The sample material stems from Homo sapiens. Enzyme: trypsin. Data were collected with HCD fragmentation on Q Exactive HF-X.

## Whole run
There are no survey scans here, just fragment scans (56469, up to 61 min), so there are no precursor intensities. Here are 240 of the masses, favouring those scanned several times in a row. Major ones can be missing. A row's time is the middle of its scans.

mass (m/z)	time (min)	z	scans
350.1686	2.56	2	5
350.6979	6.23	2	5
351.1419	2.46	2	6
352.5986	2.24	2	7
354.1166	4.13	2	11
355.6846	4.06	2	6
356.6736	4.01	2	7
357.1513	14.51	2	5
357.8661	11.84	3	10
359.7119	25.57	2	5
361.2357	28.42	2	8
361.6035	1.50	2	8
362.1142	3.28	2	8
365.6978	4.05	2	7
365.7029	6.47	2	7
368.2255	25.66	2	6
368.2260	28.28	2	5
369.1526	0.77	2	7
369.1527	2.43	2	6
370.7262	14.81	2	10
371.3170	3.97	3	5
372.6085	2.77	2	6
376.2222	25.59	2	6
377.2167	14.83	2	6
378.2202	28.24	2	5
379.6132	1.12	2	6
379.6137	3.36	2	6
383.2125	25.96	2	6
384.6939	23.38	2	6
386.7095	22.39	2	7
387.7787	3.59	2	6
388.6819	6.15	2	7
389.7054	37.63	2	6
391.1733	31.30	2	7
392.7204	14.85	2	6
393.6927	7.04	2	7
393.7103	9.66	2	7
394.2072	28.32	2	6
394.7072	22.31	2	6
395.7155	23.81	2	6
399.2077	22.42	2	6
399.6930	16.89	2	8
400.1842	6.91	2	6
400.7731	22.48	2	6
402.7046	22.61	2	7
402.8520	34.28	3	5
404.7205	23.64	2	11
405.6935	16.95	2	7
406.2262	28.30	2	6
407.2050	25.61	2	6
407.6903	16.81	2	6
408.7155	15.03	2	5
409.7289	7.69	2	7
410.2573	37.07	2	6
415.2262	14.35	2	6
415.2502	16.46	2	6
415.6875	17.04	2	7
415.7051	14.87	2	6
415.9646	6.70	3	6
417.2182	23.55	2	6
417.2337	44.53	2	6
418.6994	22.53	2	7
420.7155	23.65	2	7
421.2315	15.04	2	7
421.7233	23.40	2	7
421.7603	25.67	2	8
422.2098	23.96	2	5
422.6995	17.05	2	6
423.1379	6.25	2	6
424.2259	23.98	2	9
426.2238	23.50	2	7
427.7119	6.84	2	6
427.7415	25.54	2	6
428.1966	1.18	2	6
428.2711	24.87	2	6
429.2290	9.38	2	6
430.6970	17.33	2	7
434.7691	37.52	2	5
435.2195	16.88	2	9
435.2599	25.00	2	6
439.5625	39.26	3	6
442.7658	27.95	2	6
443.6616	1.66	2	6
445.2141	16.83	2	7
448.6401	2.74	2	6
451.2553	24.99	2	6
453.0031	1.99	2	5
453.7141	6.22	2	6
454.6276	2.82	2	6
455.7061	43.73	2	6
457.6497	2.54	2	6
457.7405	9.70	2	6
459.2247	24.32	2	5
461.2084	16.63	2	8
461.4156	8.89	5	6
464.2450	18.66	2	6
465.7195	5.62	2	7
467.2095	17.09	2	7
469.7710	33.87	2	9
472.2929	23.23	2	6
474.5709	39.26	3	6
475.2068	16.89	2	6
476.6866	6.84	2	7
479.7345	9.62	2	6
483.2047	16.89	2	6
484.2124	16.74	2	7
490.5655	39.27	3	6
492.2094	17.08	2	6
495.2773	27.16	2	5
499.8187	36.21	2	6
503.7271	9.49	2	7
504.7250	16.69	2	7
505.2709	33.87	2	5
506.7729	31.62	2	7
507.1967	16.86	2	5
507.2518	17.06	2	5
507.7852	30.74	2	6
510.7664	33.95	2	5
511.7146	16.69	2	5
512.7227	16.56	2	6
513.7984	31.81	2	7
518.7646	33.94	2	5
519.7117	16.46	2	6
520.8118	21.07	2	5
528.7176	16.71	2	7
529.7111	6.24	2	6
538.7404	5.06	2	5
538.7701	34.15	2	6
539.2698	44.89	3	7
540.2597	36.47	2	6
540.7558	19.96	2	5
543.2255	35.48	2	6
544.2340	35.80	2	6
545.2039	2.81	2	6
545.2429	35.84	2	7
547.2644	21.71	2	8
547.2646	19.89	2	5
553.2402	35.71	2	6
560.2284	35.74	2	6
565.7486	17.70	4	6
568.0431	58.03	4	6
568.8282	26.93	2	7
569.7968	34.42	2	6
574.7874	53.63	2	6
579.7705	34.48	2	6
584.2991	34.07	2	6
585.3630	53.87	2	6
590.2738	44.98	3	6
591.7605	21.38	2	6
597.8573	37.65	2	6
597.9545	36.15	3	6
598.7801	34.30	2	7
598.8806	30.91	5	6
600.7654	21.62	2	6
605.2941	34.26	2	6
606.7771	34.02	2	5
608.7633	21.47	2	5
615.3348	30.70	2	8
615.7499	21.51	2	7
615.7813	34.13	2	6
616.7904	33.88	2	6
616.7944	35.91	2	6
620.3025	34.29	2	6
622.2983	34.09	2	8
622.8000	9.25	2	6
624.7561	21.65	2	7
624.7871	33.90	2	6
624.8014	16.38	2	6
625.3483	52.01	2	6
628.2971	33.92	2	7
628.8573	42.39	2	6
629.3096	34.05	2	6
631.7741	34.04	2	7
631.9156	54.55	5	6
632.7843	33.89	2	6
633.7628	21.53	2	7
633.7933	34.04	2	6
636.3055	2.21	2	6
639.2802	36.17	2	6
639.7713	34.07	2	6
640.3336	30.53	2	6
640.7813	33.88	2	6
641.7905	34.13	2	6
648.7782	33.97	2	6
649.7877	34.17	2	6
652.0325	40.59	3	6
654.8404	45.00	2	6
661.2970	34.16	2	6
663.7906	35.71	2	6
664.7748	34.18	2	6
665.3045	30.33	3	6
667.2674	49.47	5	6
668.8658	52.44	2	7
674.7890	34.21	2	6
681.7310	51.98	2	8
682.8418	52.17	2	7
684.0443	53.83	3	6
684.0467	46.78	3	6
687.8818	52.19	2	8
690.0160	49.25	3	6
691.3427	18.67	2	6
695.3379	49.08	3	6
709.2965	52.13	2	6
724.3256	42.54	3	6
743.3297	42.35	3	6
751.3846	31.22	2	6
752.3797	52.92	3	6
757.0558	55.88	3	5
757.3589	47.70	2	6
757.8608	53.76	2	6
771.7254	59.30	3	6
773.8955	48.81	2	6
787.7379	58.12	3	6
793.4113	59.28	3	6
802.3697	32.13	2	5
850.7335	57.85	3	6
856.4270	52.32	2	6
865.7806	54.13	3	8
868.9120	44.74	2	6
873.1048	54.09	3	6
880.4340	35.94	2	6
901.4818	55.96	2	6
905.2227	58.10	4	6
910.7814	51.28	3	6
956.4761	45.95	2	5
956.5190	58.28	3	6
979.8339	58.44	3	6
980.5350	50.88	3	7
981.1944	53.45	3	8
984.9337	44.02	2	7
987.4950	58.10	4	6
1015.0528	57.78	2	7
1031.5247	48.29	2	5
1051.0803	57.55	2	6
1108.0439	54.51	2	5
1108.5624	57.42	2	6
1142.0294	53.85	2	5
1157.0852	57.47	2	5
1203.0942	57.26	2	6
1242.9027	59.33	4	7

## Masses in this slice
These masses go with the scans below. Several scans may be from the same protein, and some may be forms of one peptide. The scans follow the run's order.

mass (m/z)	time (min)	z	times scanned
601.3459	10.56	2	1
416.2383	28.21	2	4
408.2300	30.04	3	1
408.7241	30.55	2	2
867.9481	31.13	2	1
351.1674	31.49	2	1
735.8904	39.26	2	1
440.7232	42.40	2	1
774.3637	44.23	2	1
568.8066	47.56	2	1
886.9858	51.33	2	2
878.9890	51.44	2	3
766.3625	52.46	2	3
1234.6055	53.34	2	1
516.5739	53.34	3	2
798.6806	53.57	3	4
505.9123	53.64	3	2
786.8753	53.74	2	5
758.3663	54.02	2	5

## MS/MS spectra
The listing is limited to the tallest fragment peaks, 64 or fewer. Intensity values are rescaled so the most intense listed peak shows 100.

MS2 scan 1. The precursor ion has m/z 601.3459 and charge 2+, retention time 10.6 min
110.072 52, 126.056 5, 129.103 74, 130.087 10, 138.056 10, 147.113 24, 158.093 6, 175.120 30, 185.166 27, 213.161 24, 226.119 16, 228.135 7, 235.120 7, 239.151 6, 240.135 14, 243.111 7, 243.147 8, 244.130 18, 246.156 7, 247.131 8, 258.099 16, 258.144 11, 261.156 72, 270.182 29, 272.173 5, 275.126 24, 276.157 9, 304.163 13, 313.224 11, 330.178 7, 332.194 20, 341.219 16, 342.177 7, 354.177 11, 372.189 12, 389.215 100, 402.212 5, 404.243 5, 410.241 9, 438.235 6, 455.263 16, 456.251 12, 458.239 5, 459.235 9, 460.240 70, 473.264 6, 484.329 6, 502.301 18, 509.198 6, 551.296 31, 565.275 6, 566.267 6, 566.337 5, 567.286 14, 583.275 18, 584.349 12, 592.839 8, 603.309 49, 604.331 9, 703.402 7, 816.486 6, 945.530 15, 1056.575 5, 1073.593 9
Ion assignments:
mz,ion
147.113,y1
276.157,y2
604.331,y5
703.402,y6
816.486,y7
945.530,y8
473.264,y8^2
1073.593,y9
129.103,y1-H2O
130.087,y1-NH3
258.144,y2-H2O
1056.575,y9-NH3
239.151,b2-H2O
240.135,b2-NH3
455.263,b8-NH3^2
592.839,parent-NH3^2
Shortlist:
  KQEIVAEKEK (good)

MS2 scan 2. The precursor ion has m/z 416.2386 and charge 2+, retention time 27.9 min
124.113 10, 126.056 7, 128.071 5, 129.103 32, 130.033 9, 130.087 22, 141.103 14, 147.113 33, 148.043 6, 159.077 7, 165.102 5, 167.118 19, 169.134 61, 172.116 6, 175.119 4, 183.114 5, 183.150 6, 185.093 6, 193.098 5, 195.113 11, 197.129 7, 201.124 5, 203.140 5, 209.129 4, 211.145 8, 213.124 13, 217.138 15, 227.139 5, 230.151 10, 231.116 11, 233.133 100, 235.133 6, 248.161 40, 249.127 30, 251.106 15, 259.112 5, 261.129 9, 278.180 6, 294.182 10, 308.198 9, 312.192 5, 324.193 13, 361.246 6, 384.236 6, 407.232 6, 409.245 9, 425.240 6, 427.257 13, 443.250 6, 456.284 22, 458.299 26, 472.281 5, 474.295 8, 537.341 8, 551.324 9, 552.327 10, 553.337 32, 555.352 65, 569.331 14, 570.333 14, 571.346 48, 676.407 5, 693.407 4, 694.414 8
Ion assignments:
mz,ion
147.113,y1
474.295,y4
571.346,y5
261.129,b2
129.103,y1-H2O
130.087,y1-NH3
456.284,y4-H2O
553.337,y5-H2O
197.129,b2-CH4SO
294.182,b3-CH4SO
233.133,a2
384.236,parent-CH4SO^2
407.232,parent-H2O^2
425.240,LPDV internal
Shortlist:
  M(+15.99)LPDVLK (firm)

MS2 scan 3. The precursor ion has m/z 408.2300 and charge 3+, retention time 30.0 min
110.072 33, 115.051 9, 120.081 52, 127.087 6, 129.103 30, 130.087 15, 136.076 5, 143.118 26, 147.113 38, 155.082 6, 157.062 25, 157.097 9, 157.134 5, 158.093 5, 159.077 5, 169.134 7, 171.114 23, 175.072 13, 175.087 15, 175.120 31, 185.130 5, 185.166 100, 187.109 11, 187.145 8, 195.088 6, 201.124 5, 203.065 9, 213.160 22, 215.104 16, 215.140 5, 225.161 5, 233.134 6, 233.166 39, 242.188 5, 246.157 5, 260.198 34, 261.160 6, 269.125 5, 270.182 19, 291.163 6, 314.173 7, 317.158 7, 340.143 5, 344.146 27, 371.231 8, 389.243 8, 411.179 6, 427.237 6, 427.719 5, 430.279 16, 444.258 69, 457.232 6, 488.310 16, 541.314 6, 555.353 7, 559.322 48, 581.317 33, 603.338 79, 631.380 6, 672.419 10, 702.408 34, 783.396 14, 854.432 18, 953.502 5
Ion assignments:
mz,ion
175.120,y1
246.157,y2
444.258,y4
581.317,y5
291.163,y5^2
783.396,y6
854.432,y7
427.719,y7^2
953.502,y8
157.097,b2
270.182,b3
158.093,y1-NH3
129.103,a2
242.188,a3
411.179,AW(+15.99)H internal
110.072,immonium H
Shortlist:
  VGIVAW(+15.99)HPTAR (good)

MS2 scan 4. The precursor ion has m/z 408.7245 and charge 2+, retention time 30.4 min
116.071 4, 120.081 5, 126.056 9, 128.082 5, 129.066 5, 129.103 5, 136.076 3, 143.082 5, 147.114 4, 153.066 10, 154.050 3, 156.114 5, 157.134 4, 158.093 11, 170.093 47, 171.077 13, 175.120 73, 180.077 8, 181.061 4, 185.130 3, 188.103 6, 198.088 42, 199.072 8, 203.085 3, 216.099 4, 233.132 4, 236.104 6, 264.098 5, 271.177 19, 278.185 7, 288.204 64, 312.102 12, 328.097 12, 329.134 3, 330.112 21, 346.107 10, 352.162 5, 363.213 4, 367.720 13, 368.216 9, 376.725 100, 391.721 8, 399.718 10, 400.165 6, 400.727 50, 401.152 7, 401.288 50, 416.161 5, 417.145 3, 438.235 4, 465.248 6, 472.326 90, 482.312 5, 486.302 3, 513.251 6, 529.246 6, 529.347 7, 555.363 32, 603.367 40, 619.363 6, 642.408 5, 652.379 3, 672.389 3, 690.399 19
Ion assignments:
mz,ion
175.120,y1
288.204,y2
401.288,y3
416.161,b4
529.246,b5
158.093,y1-NH3
271.177,y2-NH3
352.162,b4-CH4SO
465.248,b5-CH4SO
376.725,parent-CH4SO^2
399.718,parent-H2O^2
Shortlist:
  GPM(+15.99)NILR (good)

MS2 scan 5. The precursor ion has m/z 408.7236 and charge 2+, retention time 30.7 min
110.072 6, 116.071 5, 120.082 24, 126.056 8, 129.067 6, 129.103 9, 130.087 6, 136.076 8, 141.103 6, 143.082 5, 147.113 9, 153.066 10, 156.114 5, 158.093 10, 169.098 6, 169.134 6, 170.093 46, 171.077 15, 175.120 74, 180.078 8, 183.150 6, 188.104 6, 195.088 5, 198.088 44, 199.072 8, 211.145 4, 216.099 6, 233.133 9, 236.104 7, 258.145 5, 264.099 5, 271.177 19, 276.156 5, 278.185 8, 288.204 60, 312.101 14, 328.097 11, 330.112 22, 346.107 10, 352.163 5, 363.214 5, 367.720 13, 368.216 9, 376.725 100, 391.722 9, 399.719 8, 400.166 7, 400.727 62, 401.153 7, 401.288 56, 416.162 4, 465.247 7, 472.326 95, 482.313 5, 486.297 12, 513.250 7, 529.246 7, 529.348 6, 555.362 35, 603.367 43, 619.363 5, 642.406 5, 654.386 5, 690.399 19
The same precursor as scan 4 and at about the same time. Recurring here: that scan's b4, b5, y1, y2 and y3.
Ion assignments:
mz,ion
175.120,y1
288.204,y2
401.288,y3
416.162,b4
529.246,b5
158.093,y1-NH3
271.177,y2-NH3
352.163,b4-CH4SO
465.247,b5-CH4SO
376.725,parent-CH4SO^2
399.719,parent-H2O^2
Shortlist:
  GPM(+15.99)NILR (good)

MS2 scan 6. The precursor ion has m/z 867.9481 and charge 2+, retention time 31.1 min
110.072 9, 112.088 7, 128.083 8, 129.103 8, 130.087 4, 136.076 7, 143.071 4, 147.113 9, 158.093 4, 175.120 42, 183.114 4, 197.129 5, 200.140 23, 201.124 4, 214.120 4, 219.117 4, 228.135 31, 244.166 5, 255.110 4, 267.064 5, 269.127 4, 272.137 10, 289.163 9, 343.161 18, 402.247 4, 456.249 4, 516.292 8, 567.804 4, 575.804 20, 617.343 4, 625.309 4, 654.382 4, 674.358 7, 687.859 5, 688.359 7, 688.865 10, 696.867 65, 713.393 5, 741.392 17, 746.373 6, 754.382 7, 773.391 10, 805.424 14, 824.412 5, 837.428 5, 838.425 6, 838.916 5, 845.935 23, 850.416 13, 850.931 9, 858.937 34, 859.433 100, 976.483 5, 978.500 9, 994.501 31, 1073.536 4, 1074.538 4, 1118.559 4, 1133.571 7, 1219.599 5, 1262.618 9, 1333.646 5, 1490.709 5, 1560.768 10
Ion assignments:
mz,ion
175.120,y1
289.163,y2
402.247,y3
516.292,y4
617.343,y5
994.501,y8
575.804,y9^2
696.867,y11^2
754.382,y12^2
228.135,b2
343.161,b3
456.249,b4
741.392,b6
1118.559,b9
1219.599,b10
1333.646,b11
1560.768,b13
158.093,y1-NH3
272.137,y2-NH3
976.483,y8-H2O
1133.571,y9-NH3
1262.618,y10-NH3
687.859,y11-H2O^2
688.359,y11-NH3^2
200.140,a2
713.393,a6
858.937,parent-H2O^2
859.433,parent-NH3^2
112.088,immonium R-NH3
136.076,immonium Y
688.865,y11-NH3^2 isotope
Shortlist:
  NLDIERP(+15.99)TYTNLNR (fair)

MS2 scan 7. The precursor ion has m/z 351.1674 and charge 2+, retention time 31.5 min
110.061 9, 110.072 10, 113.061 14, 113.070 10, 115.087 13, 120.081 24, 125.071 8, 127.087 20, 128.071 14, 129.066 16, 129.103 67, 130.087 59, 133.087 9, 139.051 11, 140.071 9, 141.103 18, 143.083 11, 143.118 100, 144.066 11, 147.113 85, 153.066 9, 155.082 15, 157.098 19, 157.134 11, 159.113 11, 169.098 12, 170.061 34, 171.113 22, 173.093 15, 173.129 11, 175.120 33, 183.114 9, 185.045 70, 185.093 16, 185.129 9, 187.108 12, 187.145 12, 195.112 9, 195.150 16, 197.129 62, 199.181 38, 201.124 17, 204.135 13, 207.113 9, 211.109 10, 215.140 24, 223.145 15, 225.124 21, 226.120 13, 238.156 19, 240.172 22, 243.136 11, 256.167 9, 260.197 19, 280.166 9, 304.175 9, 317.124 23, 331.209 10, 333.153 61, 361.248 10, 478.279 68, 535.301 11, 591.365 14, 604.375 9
Ion assignments: no ion series assigned
Shortlist: no peptide assigned

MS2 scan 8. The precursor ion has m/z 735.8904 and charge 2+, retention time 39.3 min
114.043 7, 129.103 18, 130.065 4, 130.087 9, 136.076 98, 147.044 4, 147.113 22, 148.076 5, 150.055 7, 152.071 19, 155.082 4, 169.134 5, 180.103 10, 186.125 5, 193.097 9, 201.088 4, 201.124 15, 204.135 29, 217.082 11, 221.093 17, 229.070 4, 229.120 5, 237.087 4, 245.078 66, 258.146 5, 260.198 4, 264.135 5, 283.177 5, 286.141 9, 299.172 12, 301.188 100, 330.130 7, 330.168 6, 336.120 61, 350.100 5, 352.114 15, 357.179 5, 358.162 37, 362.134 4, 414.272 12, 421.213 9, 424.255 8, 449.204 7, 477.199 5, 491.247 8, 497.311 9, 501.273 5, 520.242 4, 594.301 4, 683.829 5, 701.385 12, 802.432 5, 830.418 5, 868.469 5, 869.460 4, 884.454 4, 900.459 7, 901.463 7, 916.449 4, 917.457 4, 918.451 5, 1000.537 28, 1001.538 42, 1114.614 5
Ion assignments:
mz,ion
147.113,y1
491.247,y4
701.385,y6
802.432,y7
1000.537,y9
245.078,b2
358.162,b3
129.103,y1-H2O
130.087,y1-NH3
258.146,y2-NH3
217.082,a2
330.168,a3
Shortlist:
  DEILPTTPISEQK (good)

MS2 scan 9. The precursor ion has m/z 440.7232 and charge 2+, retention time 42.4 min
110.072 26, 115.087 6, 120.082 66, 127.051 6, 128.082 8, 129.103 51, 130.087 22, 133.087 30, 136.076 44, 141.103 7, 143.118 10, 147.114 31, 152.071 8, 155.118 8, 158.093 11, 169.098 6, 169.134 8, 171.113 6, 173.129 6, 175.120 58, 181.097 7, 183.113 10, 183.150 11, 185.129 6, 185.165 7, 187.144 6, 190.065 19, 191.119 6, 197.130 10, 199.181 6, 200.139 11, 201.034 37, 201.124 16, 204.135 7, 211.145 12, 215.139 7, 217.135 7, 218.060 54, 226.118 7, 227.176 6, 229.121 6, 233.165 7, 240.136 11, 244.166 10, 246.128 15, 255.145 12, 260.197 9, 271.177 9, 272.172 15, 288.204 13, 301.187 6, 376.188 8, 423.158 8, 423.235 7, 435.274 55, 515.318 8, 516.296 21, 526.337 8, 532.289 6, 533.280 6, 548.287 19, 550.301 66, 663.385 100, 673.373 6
Ion assignments:
mz,ion
175.120,y1
288.204,y2
435.274,y3
550.301,y4
663.385,y5
218.060,b2
158.093,y1-NH3
271.177,y2-NH3
532.289,y4-H2O
190.065,a2
201.124,LD-CO internal
229.121,LD internal
376.188,LDF internal
120.082,immonium F
Shortlist:
  GC(+57.02)LDFLR (good)

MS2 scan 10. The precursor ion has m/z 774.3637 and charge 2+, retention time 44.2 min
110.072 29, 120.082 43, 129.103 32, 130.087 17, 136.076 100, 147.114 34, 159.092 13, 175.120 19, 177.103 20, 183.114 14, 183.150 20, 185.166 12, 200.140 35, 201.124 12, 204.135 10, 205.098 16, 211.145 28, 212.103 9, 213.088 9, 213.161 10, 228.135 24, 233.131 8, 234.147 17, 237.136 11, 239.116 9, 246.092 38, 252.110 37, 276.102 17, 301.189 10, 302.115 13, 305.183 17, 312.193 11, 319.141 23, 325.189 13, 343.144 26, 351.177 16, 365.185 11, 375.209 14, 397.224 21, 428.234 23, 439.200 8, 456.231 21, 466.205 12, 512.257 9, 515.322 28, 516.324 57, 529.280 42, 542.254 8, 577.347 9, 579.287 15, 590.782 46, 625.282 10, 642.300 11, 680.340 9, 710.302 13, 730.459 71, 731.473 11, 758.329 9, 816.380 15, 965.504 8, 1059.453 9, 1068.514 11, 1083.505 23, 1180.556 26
Ion assignments:
mz,ion
147.114,y1
365.185,y2
1083.505,y8
542.254,y8^2
1180.556,y9
590.782,y9^2
205.098,b2
129.103,y1-H2O
130.087,y1-NH3
177.103,a2
120.082,immonium F
136.076,immonium Y
159.092,immonium W
Shortlist:
  GFYPPDIYTEW(+31.99)K (good)

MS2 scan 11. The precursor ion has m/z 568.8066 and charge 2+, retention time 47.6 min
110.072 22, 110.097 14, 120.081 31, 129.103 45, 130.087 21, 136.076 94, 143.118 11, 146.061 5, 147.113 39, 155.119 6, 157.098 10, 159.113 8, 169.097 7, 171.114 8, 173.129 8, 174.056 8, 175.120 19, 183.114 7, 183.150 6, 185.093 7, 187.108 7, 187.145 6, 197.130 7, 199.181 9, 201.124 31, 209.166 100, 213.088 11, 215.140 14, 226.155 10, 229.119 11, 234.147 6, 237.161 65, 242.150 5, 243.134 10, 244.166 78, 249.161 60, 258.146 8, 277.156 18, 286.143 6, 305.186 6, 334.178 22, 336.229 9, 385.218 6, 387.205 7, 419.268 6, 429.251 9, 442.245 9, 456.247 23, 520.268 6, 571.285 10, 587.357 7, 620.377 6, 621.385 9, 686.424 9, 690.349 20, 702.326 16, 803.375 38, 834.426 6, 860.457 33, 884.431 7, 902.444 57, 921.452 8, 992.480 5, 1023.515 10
Ion assignments:
mz,ion
147.113,y1
244.166,y2
456.247,y4
690.349,y6
860.457,y8
1023.515,y9
277.156,b2
334.178,b3
129.103,y1-H2O
130.087,y1-NH3
226.155,y2-H2O
429.251,b4-H2O
249.161,a2
258.146,GIS internal
120.081,immonium F
136.076,immonium Y
Shortlist:
  IYGISFPDPK (firm)

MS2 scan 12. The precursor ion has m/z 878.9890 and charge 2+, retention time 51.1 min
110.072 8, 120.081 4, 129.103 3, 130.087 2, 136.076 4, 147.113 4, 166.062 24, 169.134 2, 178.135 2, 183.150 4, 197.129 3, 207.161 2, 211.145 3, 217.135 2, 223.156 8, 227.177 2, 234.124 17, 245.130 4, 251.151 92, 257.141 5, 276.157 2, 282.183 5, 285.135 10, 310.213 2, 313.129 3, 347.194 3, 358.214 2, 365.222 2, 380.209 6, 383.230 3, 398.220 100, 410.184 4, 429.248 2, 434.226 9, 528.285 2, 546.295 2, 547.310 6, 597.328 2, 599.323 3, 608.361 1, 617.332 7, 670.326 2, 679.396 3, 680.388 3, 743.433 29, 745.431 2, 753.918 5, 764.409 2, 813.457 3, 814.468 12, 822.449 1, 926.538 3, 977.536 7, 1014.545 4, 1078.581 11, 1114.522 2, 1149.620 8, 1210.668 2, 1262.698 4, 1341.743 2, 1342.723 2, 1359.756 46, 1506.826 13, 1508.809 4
Ion assignments:
mz,ion
147.113,y1
276.157,y2
347.194,y3
434.226,y4
547.310,y5
743.433,y7
814.468,y8
977.536,y9
1078.581,y10
1149.620,y11
1262.698,y12
1359.756,y13
680.388,y13^2
1506.826,y14
753.918,y14^2
822.449,y15^2
251.151,b2
398.220,b3
608.361,b5
679.396,b6
1014.545,b9
1210.668,b11
129.103,y1-H2O
130.087,y1-NH3
1341.743,y13-H2O
1342.723,y13-NH3
380.209,b3-H2O
223.156,a2
169.134,PV-CO internal
183.150,PL-CO internal
197.129,PV internal
211.145,PL internal
217.135,FP-CO internal
245.130,FP internal
257.141,HF-CO internal
282.183,PLA internal
285.135,HF internal
310.213,PVI internal
358.214,FPL internal
383.230,PLAT internal
429.248,FPLA internal
546.295,PLATY internal
597.328,PVISAE internal
617.332,PLATYA internal
110.072,immonium H
120.081,immonium F
136.076,immonium Y
Shortlist:
  IHFPLATYAPVISAEK (firm)

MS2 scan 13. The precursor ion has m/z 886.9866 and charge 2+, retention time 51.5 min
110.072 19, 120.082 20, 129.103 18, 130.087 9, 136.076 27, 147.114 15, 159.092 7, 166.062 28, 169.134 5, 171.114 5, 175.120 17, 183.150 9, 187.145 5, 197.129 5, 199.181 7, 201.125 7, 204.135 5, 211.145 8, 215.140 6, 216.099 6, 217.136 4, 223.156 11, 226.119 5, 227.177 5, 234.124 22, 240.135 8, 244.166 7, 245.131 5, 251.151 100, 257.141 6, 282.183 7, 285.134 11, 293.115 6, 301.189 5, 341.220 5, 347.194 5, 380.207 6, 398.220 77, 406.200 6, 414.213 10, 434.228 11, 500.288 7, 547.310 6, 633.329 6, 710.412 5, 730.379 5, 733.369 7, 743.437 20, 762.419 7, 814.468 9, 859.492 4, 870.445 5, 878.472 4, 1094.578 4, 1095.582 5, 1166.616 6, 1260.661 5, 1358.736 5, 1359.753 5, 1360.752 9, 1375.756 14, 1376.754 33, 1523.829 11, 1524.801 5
Ion assignments:
mz,ion
147.114,y1
347.194,y3
434.228,y4
547.310,y5
743.437,y7
814.468,y8
1375.756,y13
251.151,b2
398.220,b3
129.103,y1-H2O
130.087,y1-NH3
1358.736,y13-NH3
380.207,b3-H2O
223.156,a2
878.472,parent-NH3^2
169.134,PV-CO internal
197.129,PV internal
201.125,IS internal
257.141,HF-CO internal
285.134,HF internal
633.329,P(+15.99)LATYA internal
110.072,immonium H
120.082,immonium F
136.076,immonium Y
Shortlist:
  IHFP(+15.99)LATYAPVISAEK (speculative)

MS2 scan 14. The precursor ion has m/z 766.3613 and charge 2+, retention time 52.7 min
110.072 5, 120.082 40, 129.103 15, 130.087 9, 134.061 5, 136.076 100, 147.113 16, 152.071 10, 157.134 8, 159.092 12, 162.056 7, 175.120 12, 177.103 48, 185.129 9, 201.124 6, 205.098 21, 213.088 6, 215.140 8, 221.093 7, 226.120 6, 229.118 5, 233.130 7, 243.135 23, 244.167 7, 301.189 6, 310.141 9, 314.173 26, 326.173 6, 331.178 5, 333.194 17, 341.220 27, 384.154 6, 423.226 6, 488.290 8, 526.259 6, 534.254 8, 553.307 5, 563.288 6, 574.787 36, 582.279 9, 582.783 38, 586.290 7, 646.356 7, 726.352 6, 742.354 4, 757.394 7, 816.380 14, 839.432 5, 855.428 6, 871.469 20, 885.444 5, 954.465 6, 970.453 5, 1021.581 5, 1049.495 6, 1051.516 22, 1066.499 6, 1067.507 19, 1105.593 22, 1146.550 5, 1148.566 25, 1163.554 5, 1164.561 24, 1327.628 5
Ion assignments:
mz,ion
147.113,y1
333.194,y2
563.288,y4
726.352,y5
839.432,y6
954.465,y7
1067.507,y8
534.254,y8^2
1164.561,y9
582.783,y9^2
1327.628,y10
205.098,b2
129.103,y1-H2O
130.087,y1-NH3
1049.495,y8-H2O
1146.550,y9-H2O
177.103,a2
201.124,DI-CO internal
229.118,DI internal
120.082,immonium F
136.076,immonium Y
159.092,immonium W
Shortlist:
  GFYPP(+15.99)DIYTEWK (tentative)
  GFYP(+15.99)PDIYTEWK (speculative)
The peaks do not settle the modification site.

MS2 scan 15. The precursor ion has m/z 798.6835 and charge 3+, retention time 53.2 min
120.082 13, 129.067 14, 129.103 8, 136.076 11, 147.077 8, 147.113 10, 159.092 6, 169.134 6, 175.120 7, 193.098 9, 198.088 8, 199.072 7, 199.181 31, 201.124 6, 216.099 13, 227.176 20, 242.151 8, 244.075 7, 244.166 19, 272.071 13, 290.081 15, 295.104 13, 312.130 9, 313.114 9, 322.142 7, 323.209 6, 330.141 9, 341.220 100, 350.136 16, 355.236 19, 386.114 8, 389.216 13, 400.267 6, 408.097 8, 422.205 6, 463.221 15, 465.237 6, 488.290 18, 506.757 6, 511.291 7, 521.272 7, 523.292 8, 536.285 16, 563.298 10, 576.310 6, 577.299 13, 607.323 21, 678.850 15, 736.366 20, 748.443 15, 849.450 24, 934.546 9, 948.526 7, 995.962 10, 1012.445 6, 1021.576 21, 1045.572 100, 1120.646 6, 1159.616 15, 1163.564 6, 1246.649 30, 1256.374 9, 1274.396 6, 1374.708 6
Ion assignments:
mz,ion
147.113,y1
244.166,y2
341.220,y3
488.290,y4
748.443,y6
934.546,y8
1021.576,y9
511.291,y9^2
1120.646,y10
995.962,y18^2
290.081,b2
1274.396,b11
129.103,y1-H2O
323.209,y3-H2O
272.071,b2-H2O
386.114,b3-H2O
1256.374,b11-H2O
120.082,immonium F
Shortlist:
  EC(+57.02)NPC(+57.02)GC(+57.02)TGSEVSSVFIFPPK and a sodium ion in place of a proton (+21.982 Da), position not fixed by the fragments (good)

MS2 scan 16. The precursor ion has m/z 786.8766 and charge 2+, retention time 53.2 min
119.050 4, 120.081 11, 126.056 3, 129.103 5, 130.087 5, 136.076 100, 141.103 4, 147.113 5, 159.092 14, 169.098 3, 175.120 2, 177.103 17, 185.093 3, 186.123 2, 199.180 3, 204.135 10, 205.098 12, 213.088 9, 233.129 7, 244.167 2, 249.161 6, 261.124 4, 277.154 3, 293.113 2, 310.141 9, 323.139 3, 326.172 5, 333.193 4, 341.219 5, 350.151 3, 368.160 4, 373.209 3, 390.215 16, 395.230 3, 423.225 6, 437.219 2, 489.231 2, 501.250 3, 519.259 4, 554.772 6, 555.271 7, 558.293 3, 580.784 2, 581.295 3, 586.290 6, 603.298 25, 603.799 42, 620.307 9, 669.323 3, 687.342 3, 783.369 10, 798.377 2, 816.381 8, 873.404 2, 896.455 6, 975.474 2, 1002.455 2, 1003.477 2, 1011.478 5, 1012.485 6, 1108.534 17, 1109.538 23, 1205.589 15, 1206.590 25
Against scan 10, the neutral mass is about 25.03 Da heavier. Shared peaks include that scan's b2 and y1. Moved by the same mass, divided by the ion's charge: scan 10's y8 to 1108.534, y8^2 to 554.772, y9 to 1205.589, y9^2 to 603.298.
Ion assignments:
mz,ion
147.113,y1
333.193,y2
519.259,y3
620.307,y4
783.369,y5
896.455,y6
1011.478,y7
1108.534,y8
554.772,y8^2
1205.589,y9
603.298,y9^2
205.098,b2
368.160,b3
129.103,y1-H2O
130.087,y1-NH3
501.250,y3-H2O
350.151,b3-H2O
177.103,a2
185.093,PD-CO internal
213.088,PD internal
233.129,YP-CO internal
249.161,IY-CO internal
261.124,YP internal
277.154,IY internal
310.141,PPD internal
326.172,PDI internal
423.225,PPDI internal
586.290,PPDIY internal
687.342,PPDIYT internal
120.081,immonium F
136.076,immonium Y
159.092,immonium W
555.271,y8^2 isotope
1109.538,y8 isotope
Shortlist:
  GFYPPDIYTE(+57.02)WK (fair)

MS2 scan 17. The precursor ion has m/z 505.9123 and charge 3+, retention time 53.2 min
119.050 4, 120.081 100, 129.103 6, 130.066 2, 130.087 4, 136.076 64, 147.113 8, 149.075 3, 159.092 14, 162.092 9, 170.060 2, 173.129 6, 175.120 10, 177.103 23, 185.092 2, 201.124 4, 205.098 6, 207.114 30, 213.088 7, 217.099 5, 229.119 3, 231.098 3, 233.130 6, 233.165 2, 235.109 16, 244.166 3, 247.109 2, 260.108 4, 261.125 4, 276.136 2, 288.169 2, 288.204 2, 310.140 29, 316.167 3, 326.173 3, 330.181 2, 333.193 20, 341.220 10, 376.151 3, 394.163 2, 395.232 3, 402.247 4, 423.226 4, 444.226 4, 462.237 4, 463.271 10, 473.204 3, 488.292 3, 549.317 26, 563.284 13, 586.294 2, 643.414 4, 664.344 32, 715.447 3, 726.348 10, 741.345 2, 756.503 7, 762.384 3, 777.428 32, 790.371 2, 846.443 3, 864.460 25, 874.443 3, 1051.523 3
Relative to scan 10, this peptide measures about 32.00 Da lighter. Recurring here: that scan's b2 and y1. Moved by the same mass: scan 10's y2 to 333.193.
Ion assignments:
mz,ion
147.113,y1
333.193,y2
462.237,y3
563.284,y4
726.348,y5
205.098,b2
129.103,y1-H2O
130.087,y1-NH3
316.167,y2-NH3
444.226,y3-H2O
177.103,a2
185.092,PD-CO internal
201.124,DI-CO internal
213.088,PD internal
229.119,DI internal
231.098,TE internal
233.130,YP-CO internal
261.125,YP internal
310.140,PPD internal
326.173,PDI internal
376.151,YTE-H2O internal
394.163,YTE internal
423.226,PPDI internal
473.204,YPPD internal
120.081,immonium F
136.076,immonium Y
159.092,immonium W
Shortlist:
  GFYPPDIYTEWK (firm)

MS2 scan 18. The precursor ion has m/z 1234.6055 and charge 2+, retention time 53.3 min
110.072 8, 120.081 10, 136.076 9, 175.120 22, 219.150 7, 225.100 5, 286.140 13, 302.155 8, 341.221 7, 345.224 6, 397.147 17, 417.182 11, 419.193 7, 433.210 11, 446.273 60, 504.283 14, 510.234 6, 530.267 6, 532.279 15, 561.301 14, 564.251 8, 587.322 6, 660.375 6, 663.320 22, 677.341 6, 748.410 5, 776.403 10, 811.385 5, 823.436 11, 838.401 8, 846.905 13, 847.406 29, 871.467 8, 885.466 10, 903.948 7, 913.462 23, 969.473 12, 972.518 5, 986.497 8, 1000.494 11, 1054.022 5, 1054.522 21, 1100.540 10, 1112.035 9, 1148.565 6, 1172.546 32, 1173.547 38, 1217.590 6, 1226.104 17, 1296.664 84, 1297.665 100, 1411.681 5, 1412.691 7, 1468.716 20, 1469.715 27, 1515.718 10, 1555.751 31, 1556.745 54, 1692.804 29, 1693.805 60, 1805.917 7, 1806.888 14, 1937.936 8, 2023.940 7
Ion assignments:
mz,ion
175.120,y1
345.224,y3
446.273,y4
561.301,y5
660.375,y6
823.436,y7
986.497,y8
1100.540,y9
1296.664,y11
1411.681,y12
1468.716,y13
1555.751,y14
1692.804,y15
846.905,y15^2
1054.022,y19^2
419.193,b4
532.279,b5
663.320,b6
776.403,b7
913.462,b8
1000.494,b9
1172.546,b11
969.473,y8-NH3
219.150,a2
504.283,a5
748.410,a7
885.466,a8
225.100,HS internal
286.140,DGL internal
302.155,GLM internal
397.147,HSGD internal
417.182,DGLM internal
110.072,immonium H
120.081,immonium F
136.076,immonium Y
1173.547,b11 isotope
1297.665,y11 isotope
1412.691,y12 isotope
1469.715,y13 isotope
1556.745,y14 isotope
Shortlist:
  FVDGLMIHSGDPVNYYVDTAVR (firm)

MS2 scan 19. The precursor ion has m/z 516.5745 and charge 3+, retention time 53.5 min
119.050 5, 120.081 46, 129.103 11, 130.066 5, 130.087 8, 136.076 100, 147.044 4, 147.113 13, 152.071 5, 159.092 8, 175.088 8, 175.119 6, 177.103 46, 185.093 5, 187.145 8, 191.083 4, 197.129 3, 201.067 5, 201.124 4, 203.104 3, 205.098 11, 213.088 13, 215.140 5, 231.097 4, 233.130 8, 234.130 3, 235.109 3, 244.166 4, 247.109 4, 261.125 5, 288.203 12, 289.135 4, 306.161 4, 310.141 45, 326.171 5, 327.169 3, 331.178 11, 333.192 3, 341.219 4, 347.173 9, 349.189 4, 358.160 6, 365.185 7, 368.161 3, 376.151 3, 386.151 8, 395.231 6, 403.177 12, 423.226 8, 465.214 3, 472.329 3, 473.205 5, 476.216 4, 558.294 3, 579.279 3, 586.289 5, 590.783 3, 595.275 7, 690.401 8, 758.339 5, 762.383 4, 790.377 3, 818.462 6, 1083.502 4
The same neutral mass as scan 10, at another charge, but 9 min later. The peaks in common include that scan's b2, y1, y2, y8 and y9^2.
Ion assignments:
mz,ion
147.113,y1
365.185,y2
595.275,y4
758.339,y5
1083.502,y8
590.783,y9^2
205.098,b2
368.161,b3
465.214,b4
790.377,b7
129.103,y1-H2O
130.087,y1-NH3
347.173,y2-H2O
476.216,y3-H2O
289.135,y4-H2O^2
177.103,a2
762.383,a7
185.093,PD-CO internal
203.104,TE-CO internal
213.088,PD internal
231.097,TE internal
233.130,YP-CO internal
261.125,YP internal
310.141,PPD internal
326.171,PDI internal
423.226,PPDI internal
473.205,YPPD internal
586.289,PPDIY internal
120.081,immonium F
136.076,immonium Y
159.092,immonium W
Shortlist:
  GFYPPDIYTEW(+31.99)K (good)

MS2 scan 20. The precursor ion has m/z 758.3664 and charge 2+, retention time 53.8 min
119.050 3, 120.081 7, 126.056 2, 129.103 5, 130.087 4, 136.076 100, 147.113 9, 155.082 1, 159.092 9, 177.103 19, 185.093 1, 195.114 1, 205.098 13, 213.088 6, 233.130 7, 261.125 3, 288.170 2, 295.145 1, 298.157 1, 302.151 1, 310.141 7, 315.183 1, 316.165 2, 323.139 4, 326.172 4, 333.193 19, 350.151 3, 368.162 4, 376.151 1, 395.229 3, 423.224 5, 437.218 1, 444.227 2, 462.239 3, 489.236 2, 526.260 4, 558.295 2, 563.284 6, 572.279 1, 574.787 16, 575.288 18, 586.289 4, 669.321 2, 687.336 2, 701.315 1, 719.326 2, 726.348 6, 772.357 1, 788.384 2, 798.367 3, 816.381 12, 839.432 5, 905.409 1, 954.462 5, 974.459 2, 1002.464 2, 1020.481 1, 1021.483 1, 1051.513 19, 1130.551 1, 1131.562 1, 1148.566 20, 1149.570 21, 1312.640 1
Same neutral mass as scan 17, at another charge. Recurring here: that scan's b2, y1, y2, y3, y4 and y5.
Ion assignments:
mz,ion
147.113,y1
333.193,y2
462.239,y3
563.284,y4
726.348,y5
839.432,y6
954.462,y7
1051.513,y8
526.260,y8^2
1148.566,y9
574.787,y9^2
205.098,b2
368.162,b3
129.103,y1-H2O
130.087,y1-NH3
315.183,y2-H2O
316.165,y2-NH3
444.227,y3-H2O
1130.551,y9-H2O
350.151,b3-H2O
177.103,a2
185.093,PD-CO internal
195.114,PP internal
213.088,PD internal
233.130,YP-CO internal
261.125,YP internal
310.141,PPD internal
326.172,PDI internal
423.224,PPDI internal
489.236,PDIY internal
586.289,PPDIY internal
687.336,PPDIYT internal
719.326,PDIYTE internal
120.081,immonium F
136.076,immonium Y
159.092,immonium W
575.288,y9^2 isotope
1131.562,y9-H2O isotope
1149.570,y9 isotope
Shortlist:
  GFYPPDIYTEWK (firm)

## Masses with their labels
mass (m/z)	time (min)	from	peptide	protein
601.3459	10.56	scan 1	KQEIVAEKEK	CORO1C
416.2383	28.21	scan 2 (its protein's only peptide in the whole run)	M(+15.99)LPDVLK	CAAP1 (rests on one peptide)
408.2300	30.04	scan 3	VGIVAW(+15.99)HPTAR	CORO1C
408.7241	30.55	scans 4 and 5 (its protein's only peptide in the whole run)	GPM(+15.99)NILR	GABRA2 (rests on one peptide)
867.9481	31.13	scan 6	NLDIERP(+15.99)TYTNLNR (uncertain)	TUBA1A (or a close relative), if the peptide is right
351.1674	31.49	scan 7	not assigned	-
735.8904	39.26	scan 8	DEILPTTPISEQK	RPS3
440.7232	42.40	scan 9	GC(+57.02)LDFLR	TARS1
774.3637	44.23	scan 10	GFYPPDIYTEW(+31.99)K	-
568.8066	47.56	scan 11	IYGISFPDPK	TARS1
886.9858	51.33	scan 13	IHFP(+15.99)LATYAPVISAEK (only a guess)	TUBA1A (or a close relative), if the peptide is right
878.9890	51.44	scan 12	IHFPLATYAPVISAEK	TUBA1A (or a close relative)
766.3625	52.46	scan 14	GFYPP(+15.99)DIYTEWK (only a guess)	-
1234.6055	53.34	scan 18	FVDGLMIHSGDPVNYYVDTAVR	RPS3
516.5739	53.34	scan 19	GFYPPDIYTEW(+31.99)K	-
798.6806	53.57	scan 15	EC(+57.02)NPC(+57.02)GC(+57.02)TGSEVSSVFIFPPK with a sodium ion in place of a proton (+21.982 Da); the site is not settled	-
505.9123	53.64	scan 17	GFYPPDIYTEWK	-
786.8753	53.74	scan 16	GFYPPDIYTE(+57.02)WK (uncertain)	-
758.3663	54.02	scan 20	GFYPPDIYTEWK	-

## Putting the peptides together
- Scans 1 and 3: 2 peptides of Coronin-1C (CORO1C, Q9ULV4). These scans cover residues 133-143 and 205-214 of its 474 residues.
- Scans 8 and 18: 2 peptides of Small ribosomal subunit protein uS3 (RPS3, P23396). These scans cover residues 152-173 and 215-227 of its 243 residues.
- Scans 9 and 11: 2 peptides of Threonine--tRNA ligase 1, cytoplasmic (TARS1, P26639). These scans cover residues 297-306 and 478-484 of its 723 residues.